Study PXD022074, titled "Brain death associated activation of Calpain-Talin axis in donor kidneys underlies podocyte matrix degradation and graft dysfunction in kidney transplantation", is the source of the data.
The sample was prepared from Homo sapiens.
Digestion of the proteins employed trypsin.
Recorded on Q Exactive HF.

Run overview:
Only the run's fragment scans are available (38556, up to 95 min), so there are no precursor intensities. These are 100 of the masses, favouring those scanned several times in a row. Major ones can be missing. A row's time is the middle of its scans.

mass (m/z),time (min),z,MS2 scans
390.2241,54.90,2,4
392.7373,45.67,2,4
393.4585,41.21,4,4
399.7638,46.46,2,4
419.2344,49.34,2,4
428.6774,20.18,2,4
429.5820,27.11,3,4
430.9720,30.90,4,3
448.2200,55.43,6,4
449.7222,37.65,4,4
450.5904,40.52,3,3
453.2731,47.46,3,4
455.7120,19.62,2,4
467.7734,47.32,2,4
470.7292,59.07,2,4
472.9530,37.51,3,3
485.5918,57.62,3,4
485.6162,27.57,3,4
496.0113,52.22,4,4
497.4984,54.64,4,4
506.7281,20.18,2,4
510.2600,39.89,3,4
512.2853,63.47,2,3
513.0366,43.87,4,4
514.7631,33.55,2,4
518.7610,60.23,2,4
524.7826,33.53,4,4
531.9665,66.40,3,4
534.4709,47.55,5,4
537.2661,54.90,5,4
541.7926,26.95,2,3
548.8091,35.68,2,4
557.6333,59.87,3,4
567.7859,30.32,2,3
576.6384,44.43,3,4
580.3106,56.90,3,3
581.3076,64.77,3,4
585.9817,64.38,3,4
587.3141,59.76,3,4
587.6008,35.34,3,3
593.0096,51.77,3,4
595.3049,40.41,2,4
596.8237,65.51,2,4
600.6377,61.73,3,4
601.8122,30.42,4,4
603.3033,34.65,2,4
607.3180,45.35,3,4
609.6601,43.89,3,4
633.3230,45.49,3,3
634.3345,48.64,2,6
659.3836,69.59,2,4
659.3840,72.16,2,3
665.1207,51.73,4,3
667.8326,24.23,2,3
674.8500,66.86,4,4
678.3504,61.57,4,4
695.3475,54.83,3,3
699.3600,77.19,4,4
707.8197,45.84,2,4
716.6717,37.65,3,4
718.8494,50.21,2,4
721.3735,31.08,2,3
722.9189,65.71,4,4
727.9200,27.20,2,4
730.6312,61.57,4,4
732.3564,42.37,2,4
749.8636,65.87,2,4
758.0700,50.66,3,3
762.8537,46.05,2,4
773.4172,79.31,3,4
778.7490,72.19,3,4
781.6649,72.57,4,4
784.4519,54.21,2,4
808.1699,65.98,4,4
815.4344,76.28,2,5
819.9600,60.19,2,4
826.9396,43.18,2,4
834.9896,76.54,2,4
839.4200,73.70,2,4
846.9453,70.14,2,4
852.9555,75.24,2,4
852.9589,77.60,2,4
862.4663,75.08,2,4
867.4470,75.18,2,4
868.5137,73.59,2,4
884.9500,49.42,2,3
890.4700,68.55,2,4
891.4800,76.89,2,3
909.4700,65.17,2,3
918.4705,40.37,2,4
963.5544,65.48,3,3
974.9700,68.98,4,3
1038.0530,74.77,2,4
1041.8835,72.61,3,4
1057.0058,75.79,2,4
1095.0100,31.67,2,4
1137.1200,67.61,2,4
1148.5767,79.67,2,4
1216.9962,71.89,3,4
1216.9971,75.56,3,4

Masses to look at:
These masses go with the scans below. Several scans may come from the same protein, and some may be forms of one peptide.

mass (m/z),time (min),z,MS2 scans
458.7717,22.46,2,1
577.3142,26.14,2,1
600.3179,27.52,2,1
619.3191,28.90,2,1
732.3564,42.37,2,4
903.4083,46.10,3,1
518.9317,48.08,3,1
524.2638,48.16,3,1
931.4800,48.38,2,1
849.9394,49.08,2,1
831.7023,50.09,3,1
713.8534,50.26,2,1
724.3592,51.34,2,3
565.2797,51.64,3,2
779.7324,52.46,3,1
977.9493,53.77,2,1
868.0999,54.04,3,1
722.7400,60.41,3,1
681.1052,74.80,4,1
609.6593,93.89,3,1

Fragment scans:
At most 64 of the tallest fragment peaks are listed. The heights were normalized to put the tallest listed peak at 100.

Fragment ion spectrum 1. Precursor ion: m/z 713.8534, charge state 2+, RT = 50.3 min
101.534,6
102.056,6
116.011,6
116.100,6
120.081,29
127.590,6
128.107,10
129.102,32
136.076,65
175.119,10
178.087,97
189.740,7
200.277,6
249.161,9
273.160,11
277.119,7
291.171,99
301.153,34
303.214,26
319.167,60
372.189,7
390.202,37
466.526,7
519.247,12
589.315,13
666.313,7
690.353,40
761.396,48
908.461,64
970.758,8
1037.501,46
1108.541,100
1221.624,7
Annotation: 1108.541 y10, 291.171 a2, 178.087 a1, 136.076 imm. Y, 908.461 y8, 319.167 b2, 761.396 y7, 1037.501 y9, 690.353 y6, 390.202 b3, 301.153 b2-H2O, 129.102 y1-H2O, 120.081 imm. F, 303.214 y2, 589.315 y5, 519.247 b4, 277.119 internal EF, 1221.624 y11, 372.189 b3-H2O, 666.313 b5, 102.056 imm. E
Call: [+42.0106]-YLAEFATGNDRK (strong)

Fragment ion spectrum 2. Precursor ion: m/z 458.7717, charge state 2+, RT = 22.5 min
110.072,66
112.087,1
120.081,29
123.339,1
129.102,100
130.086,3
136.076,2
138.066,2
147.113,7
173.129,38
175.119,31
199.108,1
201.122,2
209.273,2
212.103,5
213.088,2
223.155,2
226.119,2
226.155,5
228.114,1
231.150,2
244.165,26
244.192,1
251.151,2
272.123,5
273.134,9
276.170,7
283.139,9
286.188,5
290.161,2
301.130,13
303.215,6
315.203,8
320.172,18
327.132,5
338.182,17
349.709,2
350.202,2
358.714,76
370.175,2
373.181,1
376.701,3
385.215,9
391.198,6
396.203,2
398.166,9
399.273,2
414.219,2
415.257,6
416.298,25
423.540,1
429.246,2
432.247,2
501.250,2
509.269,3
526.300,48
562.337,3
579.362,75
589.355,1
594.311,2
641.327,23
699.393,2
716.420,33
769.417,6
Annotation: 358.714 y5++, 579.362 y4, 110.072 imm. H, 173.129 a2, 716.420 y5, 175.119 y1, 416.298 y3, 320.172 b3-H2O, 338.182 b3, 301.130 internal HY, 273.134 internal HY-CO, 303.215 y2, 415.257 y6++, 286.188 y2-NH3, 562.337 y4-NH3, 501.250 b4, 136.076 imm. Y, 399.273 y3-NH3, 350.202 y5-NH3++, 251.151 internal LH, 699.393 y5-NH3, 223.155 internal LH-CO, 201.122 b2, 112.087 imm. R-NH3
Call: SLHYIKR (very strong)
Likely co-fragmented peptide: FKDPNAPK, charge 2, m/z 458.75; its peaks: 147.113 y1, 244.165 y2, 276.170 b2, 315.203 y3, 391.198 b3, 429.246 y4, 526.300 y5, 641.327 y6, 769.417 y7

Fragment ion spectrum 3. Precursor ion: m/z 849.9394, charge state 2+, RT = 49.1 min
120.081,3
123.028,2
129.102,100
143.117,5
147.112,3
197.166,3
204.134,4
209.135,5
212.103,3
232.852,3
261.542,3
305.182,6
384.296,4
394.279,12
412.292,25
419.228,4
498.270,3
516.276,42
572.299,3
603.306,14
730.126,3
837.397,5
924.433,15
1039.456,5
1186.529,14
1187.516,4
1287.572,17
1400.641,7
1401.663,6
Annotation: 129.102 y1-H2O, 516.276 y5, 412.292 b4, 1287.572 y12, 924.433 y9, 603.306 y6, 1186.529 y11, 394.279 b4-H2O, 1400.641 y13, 305.182 y3, 143.117 a2, 1039.456 y10, 837.397 y8, 419.228 y4, 204.134 y2, 384.296 a4, 120.081 imm. F, 147.112 y1, 212.103 internal PN, 498.270 y5-H2O
Call: GLKLTFDSSFSPNTGK (very strong)

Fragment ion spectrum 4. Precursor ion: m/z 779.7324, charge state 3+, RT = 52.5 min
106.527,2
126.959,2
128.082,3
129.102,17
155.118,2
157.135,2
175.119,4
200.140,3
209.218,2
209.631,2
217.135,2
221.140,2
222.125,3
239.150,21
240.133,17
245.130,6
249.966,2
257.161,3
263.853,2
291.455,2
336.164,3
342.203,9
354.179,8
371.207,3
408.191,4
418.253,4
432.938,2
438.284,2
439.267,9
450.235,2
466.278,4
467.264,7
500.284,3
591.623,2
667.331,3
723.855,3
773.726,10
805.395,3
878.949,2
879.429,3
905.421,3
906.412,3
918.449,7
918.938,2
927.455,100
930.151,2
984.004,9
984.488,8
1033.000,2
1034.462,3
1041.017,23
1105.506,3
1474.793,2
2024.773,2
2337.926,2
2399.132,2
Annotation: 927.455 y15++, 1041.017 y17++, 239.150 b2-H2O, 240.133 b2-NH3, 773.726 p-H2O+++, 984.004 y16++, 342.203 internal VLE, 354.179 b3-NH3, 467.264 b4-NH3, 918.449 y15-H2O++, 245.130 internal PF, 175.119 y1, 408.191 internal PFY, 418.253 y3, 466.278 b4-H2O, 257.161 b2, 723.855 y12++, 1034.462 y8, 667.331 y11++, 805.395 y13++, 905.421 y7, 371.207 b3, 217.135 internal PF-CO, 918.938 y15-NH3++, 209.631 y3++
Call: QKNIPFYISVLEENEDSRR (very strong)

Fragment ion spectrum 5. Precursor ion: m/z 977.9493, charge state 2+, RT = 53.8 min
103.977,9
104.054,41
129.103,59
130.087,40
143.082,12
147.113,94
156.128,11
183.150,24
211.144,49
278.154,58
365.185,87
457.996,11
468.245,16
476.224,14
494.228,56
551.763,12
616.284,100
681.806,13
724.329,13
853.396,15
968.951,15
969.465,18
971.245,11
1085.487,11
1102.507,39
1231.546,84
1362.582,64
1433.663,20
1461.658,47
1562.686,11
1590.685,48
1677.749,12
Annotation: 616.284 b10++, 147.113 y1, 365.185 y3, 1231.546 b10, 1362.582 b11, 129.103 y1-H2O, 278.154 y2, 494.228 y4, 211.144 b2, 1590.685 b13, 1461.658 b12, 104.054 imm. M, 130.087 y1-NH3, 1102.507 b9, 183.150 a2, 969.465 b8-H2O, 468.245 b4, 853.396 y7, 968.951 p-H2O++, 476.224 y4-H2O, 724.329 y6, 681.806 b11++, 1677.749 b14, 551.763 b9++, 1085.487 b9-NH3
Call: [+26.0157]-LAEQAERYDEMVESMK (moderate)

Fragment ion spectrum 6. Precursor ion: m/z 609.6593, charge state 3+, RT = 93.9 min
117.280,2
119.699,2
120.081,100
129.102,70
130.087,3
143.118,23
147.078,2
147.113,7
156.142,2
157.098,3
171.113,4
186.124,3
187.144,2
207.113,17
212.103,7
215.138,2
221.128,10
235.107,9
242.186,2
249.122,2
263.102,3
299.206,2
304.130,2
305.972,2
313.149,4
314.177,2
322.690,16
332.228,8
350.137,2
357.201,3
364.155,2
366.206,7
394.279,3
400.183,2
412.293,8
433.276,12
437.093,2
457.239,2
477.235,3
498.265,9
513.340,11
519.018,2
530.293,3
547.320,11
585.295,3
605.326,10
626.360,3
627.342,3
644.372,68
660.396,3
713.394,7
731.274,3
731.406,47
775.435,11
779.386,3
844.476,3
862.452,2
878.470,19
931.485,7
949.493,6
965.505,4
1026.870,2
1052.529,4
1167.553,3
Relative to scan 3, this peptide measures about 128.09 Da heavier. Shared peaks include scan 3's b4 and y1. Shifted by that mass: scan 3's y2 to 332.228 (y3 here), y3 to 433.276 (y4 here), y4 to 547.320 (y5 here), y5 to 644.372 (y6 here), y6 to 731.406 (y7 here).
Annotation: 120.081 imm. F, 129.102 y1-H2O, 644.372 y6, 731.406 y7, 143.118 a2, 878.470 y8, 207.113 internal SF-CO, 322.690 y6++, 433.276 y4, 513.340 b5, 547.320 y5, 775.435 b7, 221.128 internal TF-CO, 498.265 internal PNTGK, 235.107 internal SF, 332.228 y3, 412.293 b4, 212.103 internal PN, 713.394 y7-H2O, 366.206 y7++, 147.113 y1, 931.485 b9-H2O, 949.493 b9, 1052.529 y10, 313.149 internal PNT, 965.505 y9, 171.113 b2, 1167.553 y11, 626.360 y6-H2O, 186.124 internal GK, 263.102 internal FD, 357.201 y7-H2O++, 394.279 b4-H2O, 477.235 internal LTFD, 627.342 y6-NH3, 530.293 y5-NH3, 130.087 y1-NH3, 249.122 internal TF, 350.137 internal FDS, 299.206 b3, 242.186 internal LK, 187.144 internal LT-CO, 314.177 y6-NH3++, 400.183 internal SPNT, 215.138 internal LT
Call: GLKLTFDSSFSPNTGKK (very strong)

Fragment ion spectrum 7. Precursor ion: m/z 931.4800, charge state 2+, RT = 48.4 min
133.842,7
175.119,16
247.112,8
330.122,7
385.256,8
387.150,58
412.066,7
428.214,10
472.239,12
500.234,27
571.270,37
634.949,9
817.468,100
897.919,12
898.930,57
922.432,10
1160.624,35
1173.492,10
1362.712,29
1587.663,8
Annotation: 817.468 y7, 387.150 b4, 571.270 b6, 1160.624 y10, 1362.712 y12, 500.234 b5, 175.119 y1, 472.239 a5, 385.256 y3
Call: [+42.0106]-AASDIAMTELPPTHPIR (weak)

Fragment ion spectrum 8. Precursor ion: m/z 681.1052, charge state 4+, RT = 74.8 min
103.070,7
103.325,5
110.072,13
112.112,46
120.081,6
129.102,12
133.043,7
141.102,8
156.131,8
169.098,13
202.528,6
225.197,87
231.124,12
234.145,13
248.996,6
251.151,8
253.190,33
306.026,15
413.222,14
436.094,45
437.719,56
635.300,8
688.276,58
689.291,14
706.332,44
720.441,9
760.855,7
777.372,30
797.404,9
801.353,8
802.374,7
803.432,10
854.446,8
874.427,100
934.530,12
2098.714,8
Annotation: 874.427 y9, 225.197 a2, 688.276 b5, 437.719 y9++, 112.112 a1, 436.094 internal C[+57.0215]C[+57.0215]D, 706.332 y7, 253.190 b2, 777.372 y8, 413.222 b3, 234.145 y2, 110.072 imm. H, 169.098 internal PA, 129.102 y1-H2O, 801.353 b6, 251.151 internal HL, 635.300 y6, 141.102 internal PA-CO, 133.043 imm. C(cam)
Call: [+26.0157]-LIC[+57.0215]C[+57.0215]DILDVLDKHLIPAANTGESK (weak)

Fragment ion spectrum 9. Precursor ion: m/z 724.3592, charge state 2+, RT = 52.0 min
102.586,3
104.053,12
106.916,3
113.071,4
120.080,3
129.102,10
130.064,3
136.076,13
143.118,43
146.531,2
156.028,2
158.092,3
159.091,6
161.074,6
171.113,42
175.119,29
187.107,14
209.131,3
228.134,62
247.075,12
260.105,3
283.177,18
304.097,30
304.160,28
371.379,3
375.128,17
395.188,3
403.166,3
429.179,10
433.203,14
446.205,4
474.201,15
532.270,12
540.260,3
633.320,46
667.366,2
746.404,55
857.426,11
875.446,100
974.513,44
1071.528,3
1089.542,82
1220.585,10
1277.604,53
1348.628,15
Annotation: 875.446 y7, 1089.542 y9, 228.134 b3, 746.404 y6, 1277.604 y11, 633.320 y5, 974.513 y8, 143.118 a2, 171.113 b2, 304.097 internal GMD, 175.119 y1, 304.160 y2, 474.201 b5, 1348.628 y12, 433.203 y3, 104.053 imm. M, 247.075 internal MD, 532.270 y4, 1220.585 y10, 446.205 a5, 158.092 y1-NH3, 1071.528 y9-H2O, 403.166 internal GMDV, 260.105 internal AGM
Call: VAGMDVELTVEER (very strong)

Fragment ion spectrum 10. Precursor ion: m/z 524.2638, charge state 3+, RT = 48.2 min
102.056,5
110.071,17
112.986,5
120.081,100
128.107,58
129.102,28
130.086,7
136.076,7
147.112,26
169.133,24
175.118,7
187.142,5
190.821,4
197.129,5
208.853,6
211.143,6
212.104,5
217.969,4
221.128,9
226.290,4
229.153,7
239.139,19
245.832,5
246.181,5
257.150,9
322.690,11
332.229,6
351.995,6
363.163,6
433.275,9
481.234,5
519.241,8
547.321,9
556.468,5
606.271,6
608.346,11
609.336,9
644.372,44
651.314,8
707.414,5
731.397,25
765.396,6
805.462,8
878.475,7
Compared with scan 6, the neutral mass is about 256.19 Da lighter. The peaks in common include scan 6's y1, y3, y4, y5, y6, y6++, y7 and y8. Moved by the same mass: that scan's b5 to 257.150 (b2 here), b7 to 519.241 (b4 here).
Annotation: 120.081 imm. F, 128.107 a1, 644.372 y6, 129.102 y1-H2O, 147.112 y1, 731.397 y7, 239.139 b2-H2O, 322.690 y6++, 433.275 y4, 257.150 b2, 547.321 y5, 519.241 b4, 229.153 a2, 878.475 y8, 130.086 y1-NH3, 332.229 y3, 606.271 b5, 212.104 internal PN
Call: [+42.0106]-LTFDSSFSPNTGKK (strong)

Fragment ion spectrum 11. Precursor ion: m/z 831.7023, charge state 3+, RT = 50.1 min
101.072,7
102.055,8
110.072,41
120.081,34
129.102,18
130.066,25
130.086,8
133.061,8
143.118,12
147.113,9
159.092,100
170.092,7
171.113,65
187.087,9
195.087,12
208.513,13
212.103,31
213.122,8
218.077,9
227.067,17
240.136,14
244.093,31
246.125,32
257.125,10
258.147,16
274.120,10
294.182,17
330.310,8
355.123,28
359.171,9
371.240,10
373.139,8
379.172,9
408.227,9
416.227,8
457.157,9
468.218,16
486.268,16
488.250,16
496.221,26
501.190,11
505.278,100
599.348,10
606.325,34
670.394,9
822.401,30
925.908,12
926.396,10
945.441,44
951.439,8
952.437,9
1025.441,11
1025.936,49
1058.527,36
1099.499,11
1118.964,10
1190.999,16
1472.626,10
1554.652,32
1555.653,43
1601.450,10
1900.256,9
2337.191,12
Annotation: 505.278 y4, 159.092 imm. W, 171.113 b2, 1555.653 y13 M+1, 110.072 imm. H, 120.081 imm. F, 606.325 y5, 1554.652 y13, 246.125 internal SW-CO, 212.103 internal PN, 822.401 y7, 129.102 y1-H2O, 294.182 y2, 258.147 b3, 488.250 y4-NH3, 240.136 b3-H2O, 143.118 a2, 195.087 internal GH, 1025.441 y18++, 274.120 internal SW, 408.227 y3, 359.171 internal PNF, 147.113 y1, 952.437 y8 M+1, 457.157 internal PDDE, 102.055 imm. E, 951.439 y8, 130.086 y1-NH3
Call: LGSWAETGHPDDEFESETPNFK (very strong)

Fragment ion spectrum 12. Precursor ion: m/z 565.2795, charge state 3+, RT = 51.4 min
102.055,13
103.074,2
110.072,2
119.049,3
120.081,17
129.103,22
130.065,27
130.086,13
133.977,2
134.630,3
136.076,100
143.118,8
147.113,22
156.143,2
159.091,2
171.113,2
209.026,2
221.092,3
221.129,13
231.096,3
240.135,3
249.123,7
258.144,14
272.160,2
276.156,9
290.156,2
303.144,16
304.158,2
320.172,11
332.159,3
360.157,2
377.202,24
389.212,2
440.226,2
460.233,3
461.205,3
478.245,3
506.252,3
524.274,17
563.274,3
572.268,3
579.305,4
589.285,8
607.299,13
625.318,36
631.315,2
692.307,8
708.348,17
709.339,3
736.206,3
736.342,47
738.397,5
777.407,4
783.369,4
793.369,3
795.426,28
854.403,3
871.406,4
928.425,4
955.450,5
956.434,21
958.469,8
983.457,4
Annotation: 136.076 imm. Y, 736.342 b5, 625.318 y5, 795.426 y7, 377.202 y3, 129.103 y1-H2O, 147.113 y1, 956.434 b7, 524.274 y4, 120.081 imm. F, 708.348 a5, 303.144 b2-NH3, 258.144 y2-H2O, 130.086 y1-NH3, 102.055 imm. E, 221.129 internal TF-CO, 607.299 b4, 320.172 b2, 276.156 y2, 143.118 internal GL-CO, 589.285 b4-H2O, 249.123 internal TF, 738.397 y6, 777.407 y7-H2O, 579.305 a4, 506.252 b3, 221.092 internal YG, 231.096 internal TE, 159.091 imm. W, 272.160 internal GLT, 360.157 b5-NH3++, 304.158 b4++, 389.212 y7-H2O++, 171.113 internal GL
Call: YRWTEYGLTFTEK (very strong)

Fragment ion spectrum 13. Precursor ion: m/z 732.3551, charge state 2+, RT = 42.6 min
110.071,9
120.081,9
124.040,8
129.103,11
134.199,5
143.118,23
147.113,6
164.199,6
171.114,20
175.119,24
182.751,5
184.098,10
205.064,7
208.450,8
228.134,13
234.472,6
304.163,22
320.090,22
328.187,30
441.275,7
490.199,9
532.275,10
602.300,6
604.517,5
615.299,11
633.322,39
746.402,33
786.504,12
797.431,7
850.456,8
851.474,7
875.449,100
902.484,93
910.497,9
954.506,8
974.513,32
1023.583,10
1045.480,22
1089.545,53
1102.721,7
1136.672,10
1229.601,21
Compared with scan 9, this peptide measures about 15.99 Da heavier. Shared peaks include that scan's y1, y2, y4, y5, y6, y7, y8 and y9. Shifted by that mass: scan 9's b5 to 490.199.
Annotation: 875.449 y7, 1089.545 y9, 633.322 y5, 746.402 y6, 974.513 y8, 175.119 y1, 143.118 a2, 320.090 internal GM[+15.9949]D, 304.163 y2, 1229.601 y11-CH4SO, 171.114 b2, 228.134 b3, 532.275 y4, 490.199 b5, 205.064 internal GM[+15.9949]
Call: VAGM[+15.9949]DVELTVEER (very strong)

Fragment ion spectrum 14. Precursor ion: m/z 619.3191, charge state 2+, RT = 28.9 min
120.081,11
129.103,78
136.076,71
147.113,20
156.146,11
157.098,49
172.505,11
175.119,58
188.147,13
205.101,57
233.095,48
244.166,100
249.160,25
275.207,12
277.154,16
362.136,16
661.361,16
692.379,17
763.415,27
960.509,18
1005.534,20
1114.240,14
Annotation: 129.103 y1-H2O, 205.101 a2, 233.095 b2, 763.415 y7, 147.113 y1, 1005.534 y9, 692.379 y6, 362.136 b3, 275.207 y2
Call: TMELAAQSMKK (very strong)

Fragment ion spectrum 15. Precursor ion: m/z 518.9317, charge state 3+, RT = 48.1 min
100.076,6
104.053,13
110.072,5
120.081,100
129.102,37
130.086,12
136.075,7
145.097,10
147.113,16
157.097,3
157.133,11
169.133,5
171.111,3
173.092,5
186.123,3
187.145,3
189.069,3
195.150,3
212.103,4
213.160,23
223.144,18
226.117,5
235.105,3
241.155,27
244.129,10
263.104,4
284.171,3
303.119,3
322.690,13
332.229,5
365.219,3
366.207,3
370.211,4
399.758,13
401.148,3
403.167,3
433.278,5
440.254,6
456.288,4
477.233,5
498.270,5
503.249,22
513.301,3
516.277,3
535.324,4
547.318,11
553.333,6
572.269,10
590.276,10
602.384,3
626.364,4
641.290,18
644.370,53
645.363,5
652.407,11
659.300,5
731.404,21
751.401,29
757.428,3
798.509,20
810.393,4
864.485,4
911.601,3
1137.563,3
Relative to scan 10, the neutral mass is about 16.00 Da lighter. Recurring here: that scan's y1, y3, y4, y5, y6, y6++ and y7. Shifted by that mass: scan 10's b2 to 241.155, b4 to 503.249, b5 to 590.276.
Annotation: 120.081 imm. F, 644.370 y6, 129.102 y1-H2O, 241.155 b2, 213.160 a2, 503.249 b4, 731.404 y7, 223.144 b2-H2O, 147.113 y1, 322.690 y6++, 130.086 y1-NH3, 547.318 y5, 590.276 b5, 572.269 b5-H2O, 433.278 y4, 498.270 internal PNTGK, 332.229 y3, 659.300 b6-H2O, 212.103 internal PN, 263.104 internal FD, 626.364 y6-H2O, 370.211 b3-H2O, 235.105 internal SF, 186.123 internal GK, 366.207 y7++
Call: [+26.0157]-LTFDSSFSPNTGKK (strong)

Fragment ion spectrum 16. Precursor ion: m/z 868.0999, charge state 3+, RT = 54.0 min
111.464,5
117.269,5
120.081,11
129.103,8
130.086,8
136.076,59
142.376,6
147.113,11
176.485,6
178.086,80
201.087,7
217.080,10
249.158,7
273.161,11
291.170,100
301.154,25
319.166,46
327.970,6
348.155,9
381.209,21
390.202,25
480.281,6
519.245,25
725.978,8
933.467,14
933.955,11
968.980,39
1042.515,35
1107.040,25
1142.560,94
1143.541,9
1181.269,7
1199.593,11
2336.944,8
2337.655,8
Annotation: 291.170 a2, 1142.560 y21++, 178.086 a1, 136.076 imm. Y, 319.166 b2, 968.980 y18++, 1042.515 y19++, 1107.040 y20++, 301.154 b2-H2O, 519.245 b4, 390.202 b3, 381.209 y3, 933.467 y17++, 120.081 imm. F, 147.113 y1, 348.155 internal AEF, 130.086 y1-NH3, 129.103 y1-H2O, 201.087 internal AE, 480.281 y4
Call: [+42.0106]-YLAEFATGNDRKEAAENSLVAYK (very weak)

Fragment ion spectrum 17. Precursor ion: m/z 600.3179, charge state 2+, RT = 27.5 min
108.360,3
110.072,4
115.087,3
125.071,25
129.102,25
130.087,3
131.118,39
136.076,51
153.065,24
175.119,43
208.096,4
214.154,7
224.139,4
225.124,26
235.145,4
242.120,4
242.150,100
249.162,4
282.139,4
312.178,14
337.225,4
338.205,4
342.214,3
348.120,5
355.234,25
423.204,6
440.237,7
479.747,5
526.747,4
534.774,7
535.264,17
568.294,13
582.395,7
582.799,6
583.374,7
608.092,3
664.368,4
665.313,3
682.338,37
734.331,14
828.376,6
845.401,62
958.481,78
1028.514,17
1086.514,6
Annotation: 242.150 b2, 958.481 y7, 845.401 y6, 136.076 imm. Y, 175.119 y1, 682.338 y5, 225.124 b2-NH3, 355.234 b3, 535.264 y8-NH3++, 312.178 y2, 568.294 y4, 214.154 a2, 440.237 y3, 423.204 y6++, 828.376 y6-NH3, 479.747 y7++, 224.139 b2-H2O, 110.072 imm. H, 338.205 b3-NH3, 337.225 b3-H2O, 665.313 y5-NH3
Call: LQLYNQQHR (very strong)

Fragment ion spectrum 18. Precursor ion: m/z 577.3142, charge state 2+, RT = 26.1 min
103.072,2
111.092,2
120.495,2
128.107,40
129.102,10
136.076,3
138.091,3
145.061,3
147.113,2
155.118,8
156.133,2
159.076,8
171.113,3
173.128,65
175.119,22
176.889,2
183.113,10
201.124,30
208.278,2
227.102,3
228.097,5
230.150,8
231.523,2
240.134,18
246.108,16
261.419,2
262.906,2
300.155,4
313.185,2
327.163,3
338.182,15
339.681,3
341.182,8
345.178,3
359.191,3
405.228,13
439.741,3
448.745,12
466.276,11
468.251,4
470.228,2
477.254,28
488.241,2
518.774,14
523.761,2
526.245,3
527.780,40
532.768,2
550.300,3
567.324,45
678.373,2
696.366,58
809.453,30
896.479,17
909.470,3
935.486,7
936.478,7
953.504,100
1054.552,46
Annotation: 953.504 y8, 173.128 a2, 696.366 y5, 1054.552 y9, 567.324 y4, 527.780 y9++, 201.124 b2, 809.453 y6, 477.254 y8++, 175.119 y1, 240.134 b3-H2O, 896.479 y7, 246.108 internal TGS, 338.182 y2, 518.774 y9-H2O++, 405.228 y6++, 448.745 y7++, 466.276 y3, 183.113 b2-H2O, 159.076 internal TG, 230.150 a3, 341.182 internal ETK-H2O, 936.478 y8-NH3, 935.486 y8-H2O, 228.097 internal TGS-H2O, 468.251 y8-H2O++, 339.681 y5-H2O++, 136.076 imm. Y, 359.191 internal ETK, 439.741 y7-H2O++, 327.163 b4-H2O, 145.061 internal GS, 345.178 b4, 550.300 y4-NH3
Call: VTGSLETKYR (very strong)

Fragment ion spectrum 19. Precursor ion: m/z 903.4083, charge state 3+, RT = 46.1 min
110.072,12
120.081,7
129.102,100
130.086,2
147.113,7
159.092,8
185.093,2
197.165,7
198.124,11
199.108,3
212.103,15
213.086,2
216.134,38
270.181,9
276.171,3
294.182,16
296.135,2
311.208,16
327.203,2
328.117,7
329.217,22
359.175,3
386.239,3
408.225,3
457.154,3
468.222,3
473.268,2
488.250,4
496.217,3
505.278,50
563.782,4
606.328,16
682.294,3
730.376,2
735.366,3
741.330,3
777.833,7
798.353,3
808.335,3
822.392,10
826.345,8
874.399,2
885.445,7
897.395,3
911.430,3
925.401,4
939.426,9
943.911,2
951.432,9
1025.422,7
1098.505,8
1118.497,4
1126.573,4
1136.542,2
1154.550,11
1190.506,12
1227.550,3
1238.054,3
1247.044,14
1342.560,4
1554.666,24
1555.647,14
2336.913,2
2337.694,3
Against scan 11, this peptide measures about 215.12 Da heavier. Recurring here: that scan's y2, y3, y4, y5, y7, y8, y13 and y18++. Moved by the same mass: scan 11's b2 to 386.239 (b4 here), b3 to 473.268 (b5 here).
Annotation: 129.102 y1-H2O, 505.278 y4, 216.134 b2, 1554.666 y13, 329.217 b3, 311.208 b3-H2O, 294.182 y2, 606.328 y5, 212.103 internal PN, 1247.044 y22++, 1190.506 y21++, 110.072 imm. H, 198.124 b2-H2O, 1154.550 b11, 822.392 y7, 951.432 y8, 159.092 imm. W, 1098.505 y9, 147.113 y1, 120.081 imm. F, 777.833 y13++, 1025.422 y18++, 488.250 y4-NH3, 925.401 y16++, 1118.497 y19++, 1342.560 y11, 1238.054 y22-H2O++, 457.154 internal PDDE, 408.225 y3, 276.171 y2-H2O, 735.366 y6, 1227.550 y10, 199.108 b2-NH3, 386.239 b4, 741.330 b14++, 359.175 y6-H2O++, 897.395 p-H2O+++, 130.086 y1-NH3, 943.911 b17++, 1136.542 b11-H2O, 730.376 b7, 874.399 y23+++, 185.093 internal PD-CO, 213.086 internal PD, 473.268 b5, 296.135 internal TGH
Call: SKLGSWAETGHPDDEFESETPNFK (very strong)

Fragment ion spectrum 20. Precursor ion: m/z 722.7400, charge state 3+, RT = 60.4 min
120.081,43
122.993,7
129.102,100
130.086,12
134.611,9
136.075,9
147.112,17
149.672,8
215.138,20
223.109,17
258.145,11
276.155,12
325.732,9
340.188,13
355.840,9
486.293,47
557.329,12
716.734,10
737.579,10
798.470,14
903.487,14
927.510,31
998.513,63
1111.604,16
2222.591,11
Annotation: 129.102 y1-H2O, 998.513 b8, 486.293 y4, 927.510 y8, 215.138 a2, 147.112 y1, 1111.604 b9, 798.470 y7, 340.188 internal PLE, 130.086 y1-NH3, 557.329 y5, 276.155 y2, 258.145 y2-H2O, 716.734 p-H2O+++
Call: ELIERLEDLKEQLAPLEK (strong)

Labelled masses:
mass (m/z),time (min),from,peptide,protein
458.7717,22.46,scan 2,SLHYIKR,GLYATL1
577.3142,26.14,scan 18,VTGSLETKYR,VDAC1
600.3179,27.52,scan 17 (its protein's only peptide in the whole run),LQLYNQQHR,TSPAN33 (rests on one peptide)
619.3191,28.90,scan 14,TMELAAQSMKK,CHMP4A
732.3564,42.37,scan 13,VAGM[+15.9949]DVELTVEER,YWHAE
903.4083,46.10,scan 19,SKLGSWAETGHPDDEFESETPNFK,GLYATL1
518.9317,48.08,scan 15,[+26.0157]-LTFDSSFSPNTGKK,VDAC1
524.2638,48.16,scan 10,[+42.0106]-LTFDSSFSPNTGKK,VDAC1
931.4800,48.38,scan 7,[+42.0106]-AASDIAMTELPPTHPIR (only a guess),"YWHAE, if the peptide is right"
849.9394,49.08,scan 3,GLKLTFDSSFSPNTGK,VDAC1
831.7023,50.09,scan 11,LGSWAETGHPDDEFESETPNFK,GLYATL1
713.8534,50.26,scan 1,[+42.0106]-YLAEFATGNDRK,YWHAE
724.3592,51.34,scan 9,VAGMDVELTVEER,YWHAE
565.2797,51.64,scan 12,YRWTEYGLTFTEK,VDAC1
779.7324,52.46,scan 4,QKNIPFYISVLEENEDSRR,GLYATL1
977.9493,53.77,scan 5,[+26.0157]-LAEQAERYDEMVESMK (uncertain),"YWHAE, if the peptide is right"
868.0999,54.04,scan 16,[+42.0106]-YLAEFATGNDRKEAAENSLVAYK (only a guess),"YWHAE, if the peptide is right"
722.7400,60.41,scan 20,ELIERLEDLKEQLAPLEK,MCU
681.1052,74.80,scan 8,[+26.0157]-LIC[+57.0215]C[+57.0215]DILDVLDKHLIPAANTGESK (only a guess),"YWHAE, if the peptide is right"
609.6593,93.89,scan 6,GLKLTFDSSFSPNTGKK,VDAC1

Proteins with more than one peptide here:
- Scans 1, 9 and 13: 2 peptides of 14-3-3 protein epsilon (YWHAE, P62258). These scans cover residues 30-42 and 131-142 of its 255 residues. Scans 5, 7, 8 and 16 may belong here too.
- Scans 2, 4, 11 and 19: 4 peptides of Glycine N-acyltransferase-like protein 1 (GLYATL1, Q969I3). These scans cover residues 147-170, 194-200 and 257-275 of its 302 residues.
- Scans 3, 6, 10, 12, 15 and 18: 5 peptides of Non-selective voltage-gated ion channel VDAC1 (VDAC1, P21796). These scans cover residues 54-74 and 94-110 of its 283 residues.